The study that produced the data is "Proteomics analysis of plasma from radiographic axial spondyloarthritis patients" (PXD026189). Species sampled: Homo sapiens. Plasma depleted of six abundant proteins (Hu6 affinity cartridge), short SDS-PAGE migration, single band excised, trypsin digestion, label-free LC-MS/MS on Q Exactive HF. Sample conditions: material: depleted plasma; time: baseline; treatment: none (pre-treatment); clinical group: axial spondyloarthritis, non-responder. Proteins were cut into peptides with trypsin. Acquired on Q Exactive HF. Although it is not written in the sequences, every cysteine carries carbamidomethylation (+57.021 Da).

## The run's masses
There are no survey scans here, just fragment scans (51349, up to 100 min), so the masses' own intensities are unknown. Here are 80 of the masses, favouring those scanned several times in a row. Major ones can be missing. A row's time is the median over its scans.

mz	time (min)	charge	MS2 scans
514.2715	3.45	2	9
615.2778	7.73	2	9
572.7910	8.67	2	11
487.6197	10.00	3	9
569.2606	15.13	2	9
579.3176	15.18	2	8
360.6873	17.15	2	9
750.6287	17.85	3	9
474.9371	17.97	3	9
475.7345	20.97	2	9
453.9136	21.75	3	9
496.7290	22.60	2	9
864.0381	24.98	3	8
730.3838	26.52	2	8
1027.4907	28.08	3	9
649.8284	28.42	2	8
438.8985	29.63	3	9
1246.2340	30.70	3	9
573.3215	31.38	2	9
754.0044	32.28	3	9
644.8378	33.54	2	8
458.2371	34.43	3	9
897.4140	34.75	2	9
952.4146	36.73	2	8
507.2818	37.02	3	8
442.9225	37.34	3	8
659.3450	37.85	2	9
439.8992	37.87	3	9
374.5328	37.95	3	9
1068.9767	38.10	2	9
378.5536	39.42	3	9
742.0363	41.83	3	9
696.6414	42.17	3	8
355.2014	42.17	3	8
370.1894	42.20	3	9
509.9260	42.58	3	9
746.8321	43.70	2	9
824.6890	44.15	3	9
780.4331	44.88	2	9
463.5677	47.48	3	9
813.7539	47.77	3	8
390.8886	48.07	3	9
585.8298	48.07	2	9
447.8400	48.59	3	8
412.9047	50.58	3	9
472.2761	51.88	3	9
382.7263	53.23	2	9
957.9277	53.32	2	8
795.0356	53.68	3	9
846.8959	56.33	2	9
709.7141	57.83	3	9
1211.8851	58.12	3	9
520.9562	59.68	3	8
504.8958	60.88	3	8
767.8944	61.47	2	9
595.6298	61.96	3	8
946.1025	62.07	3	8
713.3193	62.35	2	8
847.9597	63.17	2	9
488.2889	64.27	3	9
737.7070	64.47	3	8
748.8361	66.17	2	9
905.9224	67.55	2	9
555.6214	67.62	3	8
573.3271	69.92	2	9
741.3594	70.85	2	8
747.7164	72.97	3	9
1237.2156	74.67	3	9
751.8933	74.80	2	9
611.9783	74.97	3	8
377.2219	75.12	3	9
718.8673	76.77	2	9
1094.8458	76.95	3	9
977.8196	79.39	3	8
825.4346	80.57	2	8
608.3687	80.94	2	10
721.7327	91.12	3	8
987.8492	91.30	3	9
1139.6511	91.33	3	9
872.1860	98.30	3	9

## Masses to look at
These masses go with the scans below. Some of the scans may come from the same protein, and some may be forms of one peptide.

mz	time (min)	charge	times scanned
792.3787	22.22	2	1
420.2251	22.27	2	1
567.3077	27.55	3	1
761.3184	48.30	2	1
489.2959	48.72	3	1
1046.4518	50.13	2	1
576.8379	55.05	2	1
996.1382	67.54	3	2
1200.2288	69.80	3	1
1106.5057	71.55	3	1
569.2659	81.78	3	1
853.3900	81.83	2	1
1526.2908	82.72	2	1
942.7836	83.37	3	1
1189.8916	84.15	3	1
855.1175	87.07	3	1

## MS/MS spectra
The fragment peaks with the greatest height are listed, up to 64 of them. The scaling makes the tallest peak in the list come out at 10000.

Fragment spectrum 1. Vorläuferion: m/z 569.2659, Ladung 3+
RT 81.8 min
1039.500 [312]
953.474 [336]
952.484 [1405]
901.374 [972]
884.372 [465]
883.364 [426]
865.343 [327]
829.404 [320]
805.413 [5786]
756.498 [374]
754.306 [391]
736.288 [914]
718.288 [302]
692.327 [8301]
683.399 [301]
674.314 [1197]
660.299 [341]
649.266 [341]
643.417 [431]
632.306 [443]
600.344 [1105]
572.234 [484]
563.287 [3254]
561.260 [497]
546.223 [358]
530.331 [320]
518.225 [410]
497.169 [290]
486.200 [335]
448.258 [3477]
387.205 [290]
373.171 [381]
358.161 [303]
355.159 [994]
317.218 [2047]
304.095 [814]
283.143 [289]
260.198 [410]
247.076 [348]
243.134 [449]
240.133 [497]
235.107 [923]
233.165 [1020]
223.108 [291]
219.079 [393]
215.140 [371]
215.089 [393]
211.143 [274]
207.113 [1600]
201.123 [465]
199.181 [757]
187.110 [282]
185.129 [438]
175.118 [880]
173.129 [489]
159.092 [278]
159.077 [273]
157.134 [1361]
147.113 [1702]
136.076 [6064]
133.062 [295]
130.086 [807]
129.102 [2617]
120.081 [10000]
Identified fragments:
- y_1, 147.11
- y_2, 260.20
- y_3, 317.22
- y_4, 448.26
- y_5, 563.29
- y_6, 692.33
- y_7, 805.41
- y_8, 952.48
- b_3, 373.17
- b_6, 754.31
- b_7, 901.37
- y_1-H2O, 129.10
- y_1-NH3, 130.09
- y_6-H2O, 674.31
- b_2-H2O, 240.13
- b_3-H2O, 355.16
- b_4-H2O, 486.20
- b_5-H2O, 649.27
- b_7-H2O, 883.36
- internal SF-CO, 207.11
- internal LE-CO, 215.14
- internal DM-CO, 219.08
- internal SF, 235.11
- internal LE, 243.13
- internal DM, 247.08
- internal DMG, 304.10
- internal LED, 358.16
- internal DMYS, 497.17
- imm(F), 120.08
- imm(Y), 136.08
- b_7-H2O 13C, 884.37
Best candidate: EKDMYSFLEDMGLK
ID confidence: very high

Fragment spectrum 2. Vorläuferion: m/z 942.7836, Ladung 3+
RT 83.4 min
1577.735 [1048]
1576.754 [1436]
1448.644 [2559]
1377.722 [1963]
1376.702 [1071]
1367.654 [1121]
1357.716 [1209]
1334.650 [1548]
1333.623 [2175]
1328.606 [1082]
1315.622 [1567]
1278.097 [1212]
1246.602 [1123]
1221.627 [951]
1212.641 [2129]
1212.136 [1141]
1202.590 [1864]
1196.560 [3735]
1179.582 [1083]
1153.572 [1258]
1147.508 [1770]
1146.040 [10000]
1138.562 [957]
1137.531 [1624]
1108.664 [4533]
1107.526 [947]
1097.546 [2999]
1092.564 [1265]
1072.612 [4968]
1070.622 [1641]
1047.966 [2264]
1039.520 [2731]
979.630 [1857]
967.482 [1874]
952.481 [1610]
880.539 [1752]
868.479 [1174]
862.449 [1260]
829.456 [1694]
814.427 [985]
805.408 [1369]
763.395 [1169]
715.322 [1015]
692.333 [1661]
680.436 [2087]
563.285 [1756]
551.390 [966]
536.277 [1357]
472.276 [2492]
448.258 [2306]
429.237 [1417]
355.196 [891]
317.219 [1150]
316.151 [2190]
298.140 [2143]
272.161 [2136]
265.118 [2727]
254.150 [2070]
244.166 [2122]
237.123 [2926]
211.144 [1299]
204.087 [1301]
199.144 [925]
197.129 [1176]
Relative to scan 1, the neutral mass is about 1120.55 Da heavier. Recurring here: scan 1's y_3, y_4, y_5, y_6, y_7 and y_8.
Identified fragments:
- y_3, 317.22
- y_4, 448.26
- y_5, 563.29
- y_6, 692.33
- y_7, 805.41
- y_8, 952.48
- y_9, 1039.52
- y_10, 1202.59
- y_11, 1333.62
- y_12, 1448.64
- y_13, 1576.75
- y_18²⁺, 1047.97
- y_20²⁺, 1146.04
- y_21²⁺, 1196.56
- y_22²⁺, 1278.10
- y_23²⁺, 1328.61
- b_3, 272.16
- b_5, 536.28
- y_11-H2O, 1315.62
- y_20-NH3²⁺, 1137.53
- b_3-H2O, 254.15
- a_3, 244.17
- internal PV, 197.13
- internal TY-CO, 237.12
- internal TY, 265.12
Best candidate: GITYTPVSSTNEKDMYSFLEDMGLK
ID confidence: very high

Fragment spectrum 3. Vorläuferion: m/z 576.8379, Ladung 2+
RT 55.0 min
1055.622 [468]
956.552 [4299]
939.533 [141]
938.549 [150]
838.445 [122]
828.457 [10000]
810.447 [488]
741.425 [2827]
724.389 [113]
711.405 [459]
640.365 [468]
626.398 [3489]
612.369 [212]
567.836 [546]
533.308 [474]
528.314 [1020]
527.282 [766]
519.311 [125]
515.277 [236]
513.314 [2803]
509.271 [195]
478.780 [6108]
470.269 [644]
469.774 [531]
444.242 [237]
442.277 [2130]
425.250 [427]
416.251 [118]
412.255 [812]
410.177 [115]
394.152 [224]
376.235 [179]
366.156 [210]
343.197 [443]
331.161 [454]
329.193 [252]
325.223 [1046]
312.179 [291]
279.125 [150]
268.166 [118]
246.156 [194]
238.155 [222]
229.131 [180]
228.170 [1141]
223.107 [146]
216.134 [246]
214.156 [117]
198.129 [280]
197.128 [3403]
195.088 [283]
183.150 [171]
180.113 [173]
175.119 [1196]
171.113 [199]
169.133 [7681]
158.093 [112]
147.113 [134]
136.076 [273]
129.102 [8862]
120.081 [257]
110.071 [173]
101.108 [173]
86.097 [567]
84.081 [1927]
Identified fragments:
- y_1, 175.12
- y_2, 246.16
- y_4, 442.28
- y_5, 513.31
- y_6, 626.40
- y_7, 741.43
- y_8, 828.46
- y_9, 956.55
- y_9²⁺, 478.78
- y_10, 1055.62
- y_10²⁺, 528.31
- b_2, 197.13
- b_3, 325.22
- b_4, 412.26
- b_5, 527.28
- b_6, 640.37
- b_7, 711.41
- y_1-NH3, 158.09
- y_2-NH3, 229.13
- y_4-NH3, 425.25
- y_8-H2O, 810.45
- y_9-H2O, 938.55
- y_9-NH3, 939.53
- y_9-H2O²⁺, 469.77
- y_9-NH3²⁺, 470.27
- y_10-H2O²⁺, 519.31
- b_5-H2O, 509.27
- a_2, 169.13
- a_6, 612.37
- precursor-H2O²⁺, 567.84
- internal VA, 171.11
- internal KS, 216.13
- internal VK, 228.17
- internal APV, 268.17
- internal KSD, 331.16
- internal KSDI, 444.24
- imm(K-NH3), 84.08
- imm(L/I), 86.10
- imm(K), 101.11
- b_2 13C, 198.13
Best candidate: PVKSDIAPVAR
ID confidence: very high

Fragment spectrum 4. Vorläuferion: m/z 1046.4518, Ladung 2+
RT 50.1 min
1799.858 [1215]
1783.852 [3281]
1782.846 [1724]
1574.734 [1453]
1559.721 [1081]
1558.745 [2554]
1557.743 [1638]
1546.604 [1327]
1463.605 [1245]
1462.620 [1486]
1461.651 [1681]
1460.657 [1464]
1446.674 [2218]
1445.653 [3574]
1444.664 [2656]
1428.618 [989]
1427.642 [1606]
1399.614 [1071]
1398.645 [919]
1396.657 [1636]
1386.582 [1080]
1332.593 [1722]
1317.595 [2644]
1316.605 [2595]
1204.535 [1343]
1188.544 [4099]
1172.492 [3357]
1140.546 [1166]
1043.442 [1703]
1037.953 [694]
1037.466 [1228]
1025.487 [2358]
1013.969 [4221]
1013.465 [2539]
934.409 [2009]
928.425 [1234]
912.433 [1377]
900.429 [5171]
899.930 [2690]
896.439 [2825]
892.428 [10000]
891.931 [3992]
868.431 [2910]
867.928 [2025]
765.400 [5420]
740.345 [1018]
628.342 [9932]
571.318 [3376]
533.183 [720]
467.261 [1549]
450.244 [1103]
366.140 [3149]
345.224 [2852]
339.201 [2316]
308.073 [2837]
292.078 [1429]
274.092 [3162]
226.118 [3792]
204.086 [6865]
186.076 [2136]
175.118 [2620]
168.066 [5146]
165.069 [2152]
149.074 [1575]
Identified fragments:
- y_1, 175.12
- y_3, 345.22
- y_5, 571.32
- y_6, 628.34
- y_7, 765.40
- y_8, 896.44
- y_9, 1025.49
- y_10, 1188.54
- y_11, 1317.60
- y_12, 1445.65
- y_13, 1558.75
- y_15, 1783.85
- y_15²⁺, 892.43
- b_2, 308.07
- b_4, 533.18
- y_12-H2O, 1427.64
- y_12-NH3, 1428.62
- internal PQL, 339.20
- internal PQLQ, 467.26
Best candidate: M[Oxidation]CPQLQQ[Deamidated]YEMHGPEGLR with an M+1 precursor
ID confidence: high

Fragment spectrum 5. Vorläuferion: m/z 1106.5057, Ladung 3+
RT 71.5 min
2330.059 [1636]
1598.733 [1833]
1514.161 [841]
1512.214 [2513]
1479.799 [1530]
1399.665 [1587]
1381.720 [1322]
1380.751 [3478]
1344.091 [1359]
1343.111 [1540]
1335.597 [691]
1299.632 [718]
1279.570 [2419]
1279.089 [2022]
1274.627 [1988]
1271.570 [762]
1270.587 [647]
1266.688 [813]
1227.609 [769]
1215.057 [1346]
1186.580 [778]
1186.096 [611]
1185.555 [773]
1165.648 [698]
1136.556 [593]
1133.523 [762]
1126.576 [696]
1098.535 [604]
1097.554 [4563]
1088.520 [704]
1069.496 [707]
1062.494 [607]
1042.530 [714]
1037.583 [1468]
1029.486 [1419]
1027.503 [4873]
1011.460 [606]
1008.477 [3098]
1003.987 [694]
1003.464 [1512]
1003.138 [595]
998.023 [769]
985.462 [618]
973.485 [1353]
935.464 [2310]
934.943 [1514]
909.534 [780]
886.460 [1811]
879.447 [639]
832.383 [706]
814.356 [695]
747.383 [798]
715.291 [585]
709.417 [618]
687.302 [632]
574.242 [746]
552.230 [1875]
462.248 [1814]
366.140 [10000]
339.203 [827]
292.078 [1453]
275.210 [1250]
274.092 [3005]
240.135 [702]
Identified fragments:
- y_4, 462.25
- y_17²⁺, 934.94
- y_18²⁺, 1003.46
- y_20²⁺, 1133.52
- y_21²⁺, 1215.06
- y_22²⁺, 1279.09
- y_23²⁺, 1343.11
- y_24²⁺, 1399.67
- y_26²⁺, 1512.21
- y_26³⁺, 1008.48
- b_2, 292.08
- y_22-NH3²⁺, 1270.59
- b_11-NH3²⁺, 715.29
- b_18-NH3²⁺, 1069.50
Best candidate: MCPQLQQYEMHGPEGLRVGFYESDVMGR with an M+3 precursor
ID confidence: high

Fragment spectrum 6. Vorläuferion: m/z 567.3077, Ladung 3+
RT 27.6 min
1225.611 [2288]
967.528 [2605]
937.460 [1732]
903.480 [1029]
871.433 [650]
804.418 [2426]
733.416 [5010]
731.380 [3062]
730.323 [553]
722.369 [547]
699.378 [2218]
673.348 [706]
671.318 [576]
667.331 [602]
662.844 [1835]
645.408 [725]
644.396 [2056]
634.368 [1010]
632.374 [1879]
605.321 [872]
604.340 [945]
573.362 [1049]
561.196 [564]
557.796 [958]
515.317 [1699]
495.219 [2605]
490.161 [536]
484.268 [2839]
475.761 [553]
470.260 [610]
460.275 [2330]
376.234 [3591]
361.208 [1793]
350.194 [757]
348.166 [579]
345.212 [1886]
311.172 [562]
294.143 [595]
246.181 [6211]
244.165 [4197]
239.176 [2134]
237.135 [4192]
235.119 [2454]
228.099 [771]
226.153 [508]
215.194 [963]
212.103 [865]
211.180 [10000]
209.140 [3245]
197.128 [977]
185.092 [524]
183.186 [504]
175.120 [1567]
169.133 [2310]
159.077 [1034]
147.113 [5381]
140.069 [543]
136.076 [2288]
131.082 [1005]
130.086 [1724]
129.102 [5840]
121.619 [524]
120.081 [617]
Identified fragments:
- y_1, 147.11
- y_5, 632.37
- y_6, 733.42
- y_8, 967.53
- y_8²⁺, 484.27
- y_10, 1225.61
- y_11²⁺, 662.84
- y_12²⁺, 731.38
- b_2, 239.18
- b_3, 376.23
- b_5, 604.34
- y_1-H2O, 129.10
- y_1-NH3, 130.09
- y_8-NH3²⁺, 475.76
- y_12-H2O²⁺, 722.37
- a_2, 211.18
- internal HVEE, 495.22
Best candidate: [Delta:H(2)C(2)]-LVHVEEPHTETVRK
ID confidence: high

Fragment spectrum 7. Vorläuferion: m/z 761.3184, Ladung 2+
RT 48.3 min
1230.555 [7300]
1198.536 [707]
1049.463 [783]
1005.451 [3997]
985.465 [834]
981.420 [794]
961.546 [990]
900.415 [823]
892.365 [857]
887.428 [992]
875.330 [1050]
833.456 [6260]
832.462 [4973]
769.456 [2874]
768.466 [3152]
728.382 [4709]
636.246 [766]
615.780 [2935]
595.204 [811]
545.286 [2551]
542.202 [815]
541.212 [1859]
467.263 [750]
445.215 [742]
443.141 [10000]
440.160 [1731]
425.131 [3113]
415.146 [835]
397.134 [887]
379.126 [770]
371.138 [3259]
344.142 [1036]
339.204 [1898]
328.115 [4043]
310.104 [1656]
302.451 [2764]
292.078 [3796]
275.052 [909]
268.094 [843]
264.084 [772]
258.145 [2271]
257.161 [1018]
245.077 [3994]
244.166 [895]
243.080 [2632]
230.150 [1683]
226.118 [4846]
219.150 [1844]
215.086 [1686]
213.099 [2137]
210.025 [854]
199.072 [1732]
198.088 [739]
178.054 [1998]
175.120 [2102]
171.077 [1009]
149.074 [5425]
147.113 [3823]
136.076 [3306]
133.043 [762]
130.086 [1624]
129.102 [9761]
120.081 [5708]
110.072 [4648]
Identified fragments:
- y_2, 213.10
- y_3, 344.14
- y_5, 636.25
- y_7, 892.37
- y_8, 1005.45
- y_10, 1230.56
- y_10²⁺, 615.78
- b_2, 292.08
- b_8, 1049.46
- y_7-NH3, 875.33
- a_2, 264.08
- internal PQL, 339.20
- internal PQLQ, 467.26
- imm(H), 110.07
- imm(C(cam)), 133.04
- imm(Y), 136.08
Best candidate: MCPQLQQYEMHG
ID confidence: very high

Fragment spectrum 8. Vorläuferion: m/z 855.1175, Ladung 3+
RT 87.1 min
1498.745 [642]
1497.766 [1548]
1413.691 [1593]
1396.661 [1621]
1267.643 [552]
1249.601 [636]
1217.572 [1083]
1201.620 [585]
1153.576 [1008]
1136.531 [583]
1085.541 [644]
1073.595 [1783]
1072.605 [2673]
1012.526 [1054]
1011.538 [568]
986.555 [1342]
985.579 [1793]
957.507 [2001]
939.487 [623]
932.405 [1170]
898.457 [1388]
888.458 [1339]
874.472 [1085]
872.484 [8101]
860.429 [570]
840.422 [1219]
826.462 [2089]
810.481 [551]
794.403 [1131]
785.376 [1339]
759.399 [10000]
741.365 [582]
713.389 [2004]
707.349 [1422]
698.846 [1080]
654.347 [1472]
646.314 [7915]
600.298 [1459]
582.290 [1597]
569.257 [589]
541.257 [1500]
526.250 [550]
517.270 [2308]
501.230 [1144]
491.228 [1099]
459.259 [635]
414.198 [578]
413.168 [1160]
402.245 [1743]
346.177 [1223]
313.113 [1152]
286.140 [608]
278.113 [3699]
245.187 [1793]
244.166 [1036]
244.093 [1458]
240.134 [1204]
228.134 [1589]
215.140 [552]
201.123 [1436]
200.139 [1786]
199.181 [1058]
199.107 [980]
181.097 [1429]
Identified fragments:
- y_2, 245.19
- b_3, 286.14
- b_4, 414.20
- b_5, 501.23
- b_6, 600.30
- b_7, 713.39
- b_8, 826.46
- b_9, 957.51
- b_14, 1497.77
- y_16-H2O²⁺, 860.43
- b_6-H2O, 582.29
- b_20-H2O²⁺, 1012.53
Best candidate: AVDQSVLLMKPDAELSASSVYNLL
ID confidence: high

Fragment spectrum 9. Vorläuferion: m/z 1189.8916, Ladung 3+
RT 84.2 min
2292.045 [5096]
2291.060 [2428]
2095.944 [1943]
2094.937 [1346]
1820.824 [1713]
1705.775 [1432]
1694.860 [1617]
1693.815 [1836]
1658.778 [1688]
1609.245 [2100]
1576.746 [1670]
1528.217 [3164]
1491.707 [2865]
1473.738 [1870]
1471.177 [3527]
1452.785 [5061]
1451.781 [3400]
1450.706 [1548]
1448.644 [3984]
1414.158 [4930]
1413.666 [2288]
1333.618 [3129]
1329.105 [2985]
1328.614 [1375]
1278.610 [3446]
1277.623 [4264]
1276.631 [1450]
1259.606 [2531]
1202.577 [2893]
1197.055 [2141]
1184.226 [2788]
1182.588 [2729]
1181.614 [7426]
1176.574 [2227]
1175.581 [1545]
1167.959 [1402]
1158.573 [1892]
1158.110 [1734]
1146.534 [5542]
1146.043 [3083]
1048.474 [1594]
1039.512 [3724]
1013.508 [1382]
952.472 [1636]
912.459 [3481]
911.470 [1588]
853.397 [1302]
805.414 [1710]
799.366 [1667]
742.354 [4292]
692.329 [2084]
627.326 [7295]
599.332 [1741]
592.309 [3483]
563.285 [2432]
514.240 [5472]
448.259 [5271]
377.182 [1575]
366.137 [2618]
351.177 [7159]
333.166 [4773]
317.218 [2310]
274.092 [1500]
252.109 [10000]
Relative to scan 2, the neutral mass is about 741.32 Da heavier. Shared peaks include scan 2's y_8, y_9, y_10, y_11, y_12, y_13, y_20²⁺ and y_23²⁺. Moved by the same mass: scan 2's b_5 to 1277.62 (b_11 here).
Identified fragments:
- y_3, 317.22
- y_4, 448.26
- y_5, 563.29
- y_6, 692.33
- y_7, 805.41
- y_8, 952.47
- y_9, 1039.51
- y_10, 1202.58
- y_11, 1333.62
- y_12, 1448.64
- y_13, 1576.75
- y_14, 1705.78
- y_14²⁺, 853.40
- y_18, 2094.94
- y_20, 2291.06
- y_20²⁺, 1146.04
- y_23²⁺, 1328.61
- y_25²⁺, 1413.67
- y_26²⁺, 1471.18
- y_28²⁺, 1609.25
- y_29²⁺, 1658.78
- b_2, 252.11
- b_3, 351.18
- b_4, 514.24
- b_5, 627.33
- b_6, 742.35
- b_7, 799.37
- b_8, 912.46
- b_9, 1013.51
- b_10, 1176.57
- b_11, 1277.62
- b_13, 1473.74
- b_3-H2O, 333.17
- b_11-H2O, 1259.61
- a_5, 599.33
- precursor-NH3³⁺, 1184.23
- internal NVY, 377.18
- y_23²⁺ 13C, 1329.11
- y_25²⁺ 13C, 1414.16
- y_18 13C, 2095.94
- y_20 13C, 2292.05
Best candidate: HNVYIN[Deamidated]GITYTPVSSTNEKDMYSFLEDMGLK
ID confidence: very high

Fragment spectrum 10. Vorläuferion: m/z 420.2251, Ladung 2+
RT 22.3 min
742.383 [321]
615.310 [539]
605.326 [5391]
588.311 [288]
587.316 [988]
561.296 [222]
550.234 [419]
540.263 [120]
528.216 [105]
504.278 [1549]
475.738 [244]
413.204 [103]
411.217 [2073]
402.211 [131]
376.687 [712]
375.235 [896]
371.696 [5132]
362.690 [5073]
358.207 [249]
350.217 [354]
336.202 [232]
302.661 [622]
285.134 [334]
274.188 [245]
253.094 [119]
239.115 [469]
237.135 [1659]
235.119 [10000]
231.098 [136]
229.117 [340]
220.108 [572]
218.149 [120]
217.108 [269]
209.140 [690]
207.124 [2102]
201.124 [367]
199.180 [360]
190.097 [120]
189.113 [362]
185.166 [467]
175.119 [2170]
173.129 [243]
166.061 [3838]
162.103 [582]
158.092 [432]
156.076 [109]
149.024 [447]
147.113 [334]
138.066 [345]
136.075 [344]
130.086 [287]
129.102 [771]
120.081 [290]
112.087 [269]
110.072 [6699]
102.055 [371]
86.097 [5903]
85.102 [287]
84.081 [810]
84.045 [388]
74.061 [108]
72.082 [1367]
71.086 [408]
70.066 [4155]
Identified fragments:
- y_1, 175.12
- y_2, 274.19
- y_3, 375.24
- y_4, 504.28
- y_5, 605.33
- y_6, 742.38
- y_6²⁺, 371.70
- b_2, 235.12
- y_1-NH3, 158.09
- y_3-NH3, 358.21
- y_5-H2O, 587.32
- y_6-H2O²⁺, 362.69
- b_2-H2O, 217.11
- a_2, 207.12
- precursor-H2O²⁺, 411.22
- internal TV-CO, 173.13
- internal TV, 201.12
- internal TE, 231.10
- internal HT, 239.12
- imm(P), 70.07
- imm(V), 72.08
- imm(T), 74.06
- imm(E-H2O), 84.05
- imm(E), 102.06
- imm(H), 110.07
- imm(R-NH3), 112.09
Best candidate: PHTETVR
ID confidence: very high

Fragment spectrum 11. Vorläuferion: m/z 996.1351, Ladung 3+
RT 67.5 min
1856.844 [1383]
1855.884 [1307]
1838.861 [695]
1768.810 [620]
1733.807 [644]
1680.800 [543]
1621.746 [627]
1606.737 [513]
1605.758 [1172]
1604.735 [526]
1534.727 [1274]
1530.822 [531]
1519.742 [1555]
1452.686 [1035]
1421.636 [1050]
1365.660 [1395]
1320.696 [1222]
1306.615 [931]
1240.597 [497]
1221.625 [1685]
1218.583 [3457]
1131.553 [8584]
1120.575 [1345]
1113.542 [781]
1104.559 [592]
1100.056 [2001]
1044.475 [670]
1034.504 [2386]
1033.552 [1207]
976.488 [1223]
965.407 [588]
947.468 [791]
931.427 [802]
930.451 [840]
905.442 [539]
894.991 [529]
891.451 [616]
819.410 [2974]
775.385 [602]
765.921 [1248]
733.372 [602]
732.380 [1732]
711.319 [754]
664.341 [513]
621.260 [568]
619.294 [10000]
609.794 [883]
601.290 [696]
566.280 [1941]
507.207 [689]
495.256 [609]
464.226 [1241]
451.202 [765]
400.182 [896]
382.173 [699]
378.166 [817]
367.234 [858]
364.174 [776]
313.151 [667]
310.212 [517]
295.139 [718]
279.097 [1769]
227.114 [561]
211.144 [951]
Identified fragments:
- y_2, 227.11
- y_3, 364.17
- y_4, 451.20
- y_6, 619.29
- y_7, 732.38
- y_8, 819.41
- y_9, 947.47
- y_10, 1034.50
- y_11, 1131.55
- y_11²⁺, 566.28
- y_12, 1218.58
- y_12²⁺, 609.79
- y_13, 1365.66
- y_14, 1452.69
- y_16, 1680.80
- y_23²⁺, 1240.60
- b_2, 279.10
- b_3, 378.17
- b_4, 507.21
- b_5, 621.26
- b_8, 965.41
- b_11, 1306.62
- b_12, 1421.64
- b_12²⁺, 711.32
- b_13, 1534.73
- b_14, 1621.75
- b_15, 1768.81
- y_6-H2O, 601.29
- y_9-NH3, 930.45
- y_11-H2O, 1113.54
- b_14-NH3, 1604.74
- internal LP, 211.14
- internal PSQ-H2O, 295.14
- internal PSQ, 313.15
- internal SPSQ, 400.18
- internal PASHA, 464.23
Best candidate: YDVENCLANKVDLSFSPSQSLPASHAH
ID confidence: very high

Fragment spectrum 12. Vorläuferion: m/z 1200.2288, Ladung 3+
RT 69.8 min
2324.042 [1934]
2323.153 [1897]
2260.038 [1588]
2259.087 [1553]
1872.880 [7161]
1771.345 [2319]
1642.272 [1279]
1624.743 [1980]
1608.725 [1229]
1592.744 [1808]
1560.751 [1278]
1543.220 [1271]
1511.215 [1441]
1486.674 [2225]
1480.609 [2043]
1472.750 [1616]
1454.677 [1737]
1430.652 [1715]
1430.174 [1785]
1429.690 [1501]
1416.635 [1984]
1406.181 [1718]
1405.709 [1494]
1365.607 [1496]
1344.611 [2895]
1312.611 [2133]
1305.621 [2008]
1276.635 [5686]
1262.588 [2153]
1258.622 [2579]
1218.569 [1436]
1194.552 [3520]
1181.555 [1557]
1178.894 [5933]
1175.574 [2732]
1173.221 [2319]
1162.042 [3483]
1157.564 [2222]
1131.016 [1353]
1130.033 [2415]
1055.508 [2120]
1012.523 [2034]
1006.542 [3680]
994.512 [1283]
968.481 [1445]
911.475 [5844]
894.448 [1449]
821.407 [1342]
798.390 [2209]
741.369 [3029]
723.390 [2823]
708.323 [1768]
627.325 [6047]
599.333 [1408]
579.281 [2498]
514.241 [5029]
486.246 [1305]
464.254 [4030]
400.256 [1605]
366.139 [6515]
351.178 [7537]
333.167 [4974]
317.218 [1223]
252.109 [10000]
Relative to scan 9, this peptide measures about 31.01 Da heavier. The peaks in common include scan 9's b_2, b_3, b_4, b_5 and y_3. Shifted by that mass, divided by the ion's charge: scan 9's y_26²⁺ to 1486.67, y_28²⁺ to 1624.74.
Identified fragments:
- y_3, 317.22
- y_4, 464.25
- y_5, 579.28
- y_6, 708.32
- y_7, 821.41
- y_8, 968.48
- y_9, 1055.51
- y_10, 1218.57
- y_11, 1365.61
- y_13, 1608.73
- y_23²⁺, 1344.61
- y_26²⁺, 1486.67
- y_27²⁺, 1543.22
- y_28²⁺, 1624.74
- b_2, 252.11
- b_3, 351.18
- b_4, 514.24
- b_5, 627.33
- b_6, 741.37
- b_7, 798.39
- b_8, 911.48
- b_9, 1012.52
- b_10, 1175.57
- b_11, 1276.64
- b_13, 1472.75
- y_4-CH4SO, 400.26
- y_12-CH4SO, 1416.64
- y_23-CH4SO²⁺, 1312.61
- y_26-CH4SO²⁺, 1454.68
- y_27-CH4SO²⁺, 1511.22
- b_3-H2O, 333.17
- b_8-NH3, 894.45
- b_9-H2O, 994.51
- b_10-H2O, 1157.56
- b_11-H2O, 1258.62
- a_4, 486.25
- a_5, 599.33
- precursor-CH4SO³⁺, 1178.89
- precursor-NH3³⁺, 1194.55
Best candidate: HNVYINGITYTPVSSTNEKDM[Oxidation]YSFLEDM[Oxidation]GLK
ID confidence: very high

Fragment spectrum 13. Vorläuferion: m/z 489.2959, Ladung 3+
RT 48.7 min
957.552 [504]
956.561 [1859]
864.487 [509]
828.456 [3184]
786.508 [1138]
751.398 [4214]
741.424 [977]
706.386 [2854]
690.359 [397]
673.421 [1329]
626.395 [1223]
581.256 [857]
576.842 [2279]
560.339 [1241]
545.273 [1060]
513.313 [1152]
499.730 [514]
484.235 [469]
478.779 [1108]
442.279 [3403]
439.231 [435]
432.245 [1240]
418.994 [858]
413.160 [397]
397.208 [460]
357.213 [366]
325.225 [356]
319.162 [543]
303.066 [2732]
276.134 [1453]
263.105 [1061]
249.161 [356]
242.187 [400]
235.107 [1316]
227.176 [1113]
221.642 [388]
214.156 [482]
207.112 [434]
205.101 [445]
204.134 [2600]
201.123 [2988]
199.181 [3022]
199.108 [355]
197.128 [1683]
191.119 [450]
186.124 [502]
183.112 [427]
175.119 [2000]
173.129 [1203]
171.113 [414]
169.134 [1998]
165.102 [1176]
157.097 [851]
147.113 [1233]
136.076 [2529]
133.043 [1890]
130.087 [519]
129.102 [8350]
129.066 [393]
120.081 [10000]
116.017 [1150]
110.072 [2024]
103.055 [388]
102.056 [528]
Compared with scan 3, the neutral mass is about 313.20 Da heavier. The peaks in common include scan 3's y_1, y_4, y_5, y_6, y_7, y_8, y_9 and y_9²⁺.
Identified fragments:
- y_1, 175.12
- y_4, 442.28
- y_4²⁺, 221.64
- y_5, 513.31
- y_6, 626.40
- y_7, 741.42
- y_8, 828.46
- y_9, 956.56
- y_9²⁺, 478.78
- y_11²⁺, 576.84
- b_2, 201.12
- b_2-H2O, 183.11
- a_2, 173.13
- internal PVK, 325.23
- internal DIAP, 397.21
Best candidate: ISIPVKSDIAPVAR
ID confidence: very high

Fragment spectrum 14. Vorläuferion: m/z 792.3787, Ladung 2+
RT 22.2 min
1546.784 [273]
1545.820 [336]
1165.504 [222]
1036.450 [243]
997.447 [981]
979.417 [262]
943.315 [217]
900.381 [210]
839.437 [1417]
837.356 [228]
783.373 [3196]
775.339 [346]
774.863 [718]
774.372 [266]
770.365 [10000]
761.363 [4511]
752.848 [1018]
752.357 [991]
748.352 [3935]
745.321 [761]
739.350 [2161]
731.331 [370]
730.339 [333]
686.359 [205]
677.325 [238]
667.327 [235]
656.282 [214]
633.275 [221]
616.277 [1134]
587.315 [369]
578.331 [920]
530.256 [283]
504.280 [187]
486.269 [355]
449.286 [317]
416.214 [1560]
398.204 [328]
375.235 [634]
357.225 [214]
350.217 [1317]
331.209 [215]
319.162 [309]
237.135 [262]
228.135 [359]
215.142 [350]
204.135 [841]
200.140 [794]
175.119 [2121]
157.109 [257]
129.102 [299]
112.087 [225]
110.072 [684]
Relative to scan 10, this peptide measures about 744.31 Da heavier. Recurring here: scan 10's y_1, y_3 and y_4.
Identified fragments:
- y_1, 175.12
- y_3, 375.24
- y_4, 504.28
- y_7, 839.44
- b_3, 350.22
- b_4, 449.29
- b_5, 616.28
- b_6, 745.32
- y_1-H2O, 157.11
- y_3-H2O, 357.23
- y_4-H2O, 486.27
- y_5-H2O, 587.32
- precursor-H2O²⁺, 783.37
- imm(H), 110.07
- imm(R-NH3), 112.09
Best candidate: LVHVEEPHTETVR plus a calcium ion in place of two protons (+37.947 Da), site not determined
ID confidence: high

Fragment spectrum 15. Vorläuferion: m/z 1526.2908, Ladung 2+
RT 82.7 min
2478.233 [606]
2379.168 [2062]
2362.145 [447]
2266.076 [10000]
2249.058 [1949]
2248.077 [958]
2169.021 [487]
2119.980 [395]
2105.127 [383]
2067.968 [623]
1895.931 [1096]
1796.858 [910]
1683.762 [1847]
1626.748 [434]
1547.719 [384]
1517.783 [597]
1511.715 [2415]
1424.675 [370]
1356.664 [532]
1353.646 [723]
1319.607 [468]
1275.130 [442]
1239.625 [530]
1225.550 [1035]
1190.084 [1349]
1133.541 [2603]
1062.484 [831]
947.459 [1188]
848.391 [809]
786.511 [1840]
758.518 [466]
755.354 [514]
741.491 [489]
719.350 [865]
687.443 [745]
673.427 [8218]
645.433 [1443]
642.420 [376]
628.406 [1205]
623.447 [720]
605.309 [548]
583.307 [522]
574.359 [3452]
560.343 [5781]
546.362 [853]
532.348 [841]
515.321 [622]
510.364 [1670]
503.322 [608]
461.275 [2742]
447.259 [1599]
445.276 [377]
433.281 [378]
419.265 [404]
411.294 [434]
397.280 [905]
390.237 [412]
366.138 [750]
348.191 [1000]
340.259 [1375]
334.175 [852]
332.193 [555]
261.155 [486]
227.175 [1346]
Identified fragments:
- y_2, 261.16
- y_3, 332.19
- y_4, 445.28
- y_5, 605.31
- y_6, 719.35
- y_7, 848.39
- y_8, 947.46
- y_9, 1062.48
- y_10, 1225.55
- y_11, 1353.65
- y_12, 1424.68
- y_13, 1511.72
- y_14, 1626.75
- y_15, 1683.76
- y_16, 1796.86
- y_17, 1895.93
- y_19, 2067.97
- y_20, 2169.02
- y_21, 2266.08
- y_21²⁺, 1133.54
- y_22, 2379.17
- y_22²⁺, 1190.08
- y_23, 2478.23
- y_23²⁺, 1239.63
- y_24²⁺, 1275.13
- y_25²⁺, 1356.66
- b_2, 227.18
- b_3, 340.26
- b_4, 503.32
- b_5, 574.36
- b_6, 673.43
- b_7, 786.51
- b_20, 2105.13
- y_21-H2O, 2248.08
- y_21-NH3, 2249.06
- y_22-NH3, 2362.15
- a_5, 546.36
- a_6, 645.43
- a_7, 758.52
- precursor-NH3²⁺, 1517.78
- internal YAV, 334.18
- internal IYA, 348.19
- internal LIY, 390.24
- internal IYAV, 447.26
- internal LIYA, 461.28
- internal PTGDVI, 583.31
Best candidate: LLIYAVLPTGDVIGDSAKYDVENCLANK
ID confidence: very high

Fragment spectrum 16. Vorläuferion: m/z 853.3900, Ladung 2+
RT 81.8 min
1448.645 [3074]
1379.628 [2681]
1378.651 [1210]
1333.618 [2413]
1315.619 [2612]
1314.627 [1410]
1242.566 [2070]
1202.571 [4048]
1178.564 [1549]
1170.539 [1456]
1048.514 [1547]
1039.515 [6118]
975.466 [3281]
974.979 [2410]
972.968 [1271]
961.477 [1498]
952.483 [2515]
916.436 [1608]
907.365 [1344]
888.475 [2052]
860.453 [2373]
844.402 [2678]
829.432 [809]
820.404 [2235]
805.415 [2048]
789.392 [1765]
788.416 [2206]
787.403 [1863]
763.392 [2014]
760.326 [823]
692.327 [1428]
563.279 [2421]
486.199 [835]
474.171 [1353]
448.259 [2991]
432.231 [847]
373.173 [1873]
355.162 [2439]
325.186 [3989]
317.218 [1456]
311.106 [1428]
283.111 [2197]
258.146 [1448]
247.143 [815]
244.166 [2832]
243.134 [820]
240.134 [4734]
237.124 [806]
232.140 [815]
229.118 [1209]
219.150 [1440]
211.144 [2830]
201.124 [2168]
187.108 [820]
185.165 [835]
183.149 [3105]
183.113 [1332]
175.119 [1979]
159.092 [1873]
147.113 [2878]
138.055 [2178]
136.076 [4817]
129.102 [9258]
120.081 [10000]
The same neutral mass as scan 1, in a different charge state and at about the same time. The peaks in common include scan 1's b_3, y_1, y_3, y_4, y_6, y_7 and y_8.
Identified fragments:
- y_1, 147.11
- y_3, 317.22
- y_4, 448.26
- y_6, 692.33
- y_7, 805.42
- y_8, 952.48
- y_9, 1039.52
- y_10, 1202.57
- y_11, 1333.62
- y_12, 1448.65
- b_2, 258.15
- b_3, 373.17
- y_1-H2O, 129.10
- y_7-H2O, 787.40
- b_2-H2O, 240.13
- b_3-H2O, 355.16
- b_4-H2O, 486.20
- internal LE, 243.13
- imm(F), 120.08
- imm(Y), 136.08
Best candidate: EKDMYSFLEDMGLK
ID confidence: very high

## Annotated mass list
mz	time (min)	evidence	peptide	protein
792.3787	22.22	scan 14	LVHVEEPHTETVR and a calcium ion in place of two protons (+37.947 Da), position not fixed by the fragments	A2M
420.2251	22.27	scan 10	PHTETVR	A2M
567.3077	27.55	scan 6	[Delta:H(2)C(2)]-LVHVEEPHTETVRK	A2M
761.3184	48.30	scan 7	MCPQLQQYEMHG	A2M
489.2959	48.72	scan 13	ISIPVKSDIAPVAR	A2M
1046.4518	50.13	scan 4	M[Oxidation]CPQLQQ[Deamidated]YEMHGPEGLR with an M+1 precursor	A2M
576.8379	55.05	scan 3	PVKSDIAPVAR	A2M
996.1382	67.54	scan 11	YDVENCLANKVDLSFSPSQSLPASHAH	A2M
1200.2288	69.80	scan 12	HNVYINGITYTPVSSTNEKDM[Oxidation]YSFLEDM[Oxidation]GLK	A2M
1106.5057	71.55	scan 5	MCPQLQQYEMHGPEGLRVGFYESDVMGR with an M+3 precursor	A2M
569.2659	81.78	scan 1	EKDMYSFLEDMGLK	A2M
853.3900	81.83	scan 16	EKDMYSFLEDMGLK	A2M
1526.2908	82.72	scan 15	LLIYAVLPTGDVIGDSAKYDVENCLANK	A2M
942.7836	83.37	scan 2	GITYTPVSSTNEKDMYSFLEDMGLK	A2M
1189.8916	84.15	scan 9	HNVYIN[Deamidated]GITYTPVSSTNEKDMYSFLEDMGLK	A2M
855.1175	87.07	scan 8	AVDQSVLLMKPDAELSASSVYNLL	A2M

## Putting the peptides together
- Scans 1, 2, 3, 4, 5, 6, 7, 8, 9, 10, 11, 12, 13, 14, 15 and 16: 14 peptides of Alpha-2-macroglobulin (A2M, P01023). These scans cover residues 526-584, 599-622, 646-676, 688-715 and 720-733 of its 1474 residues.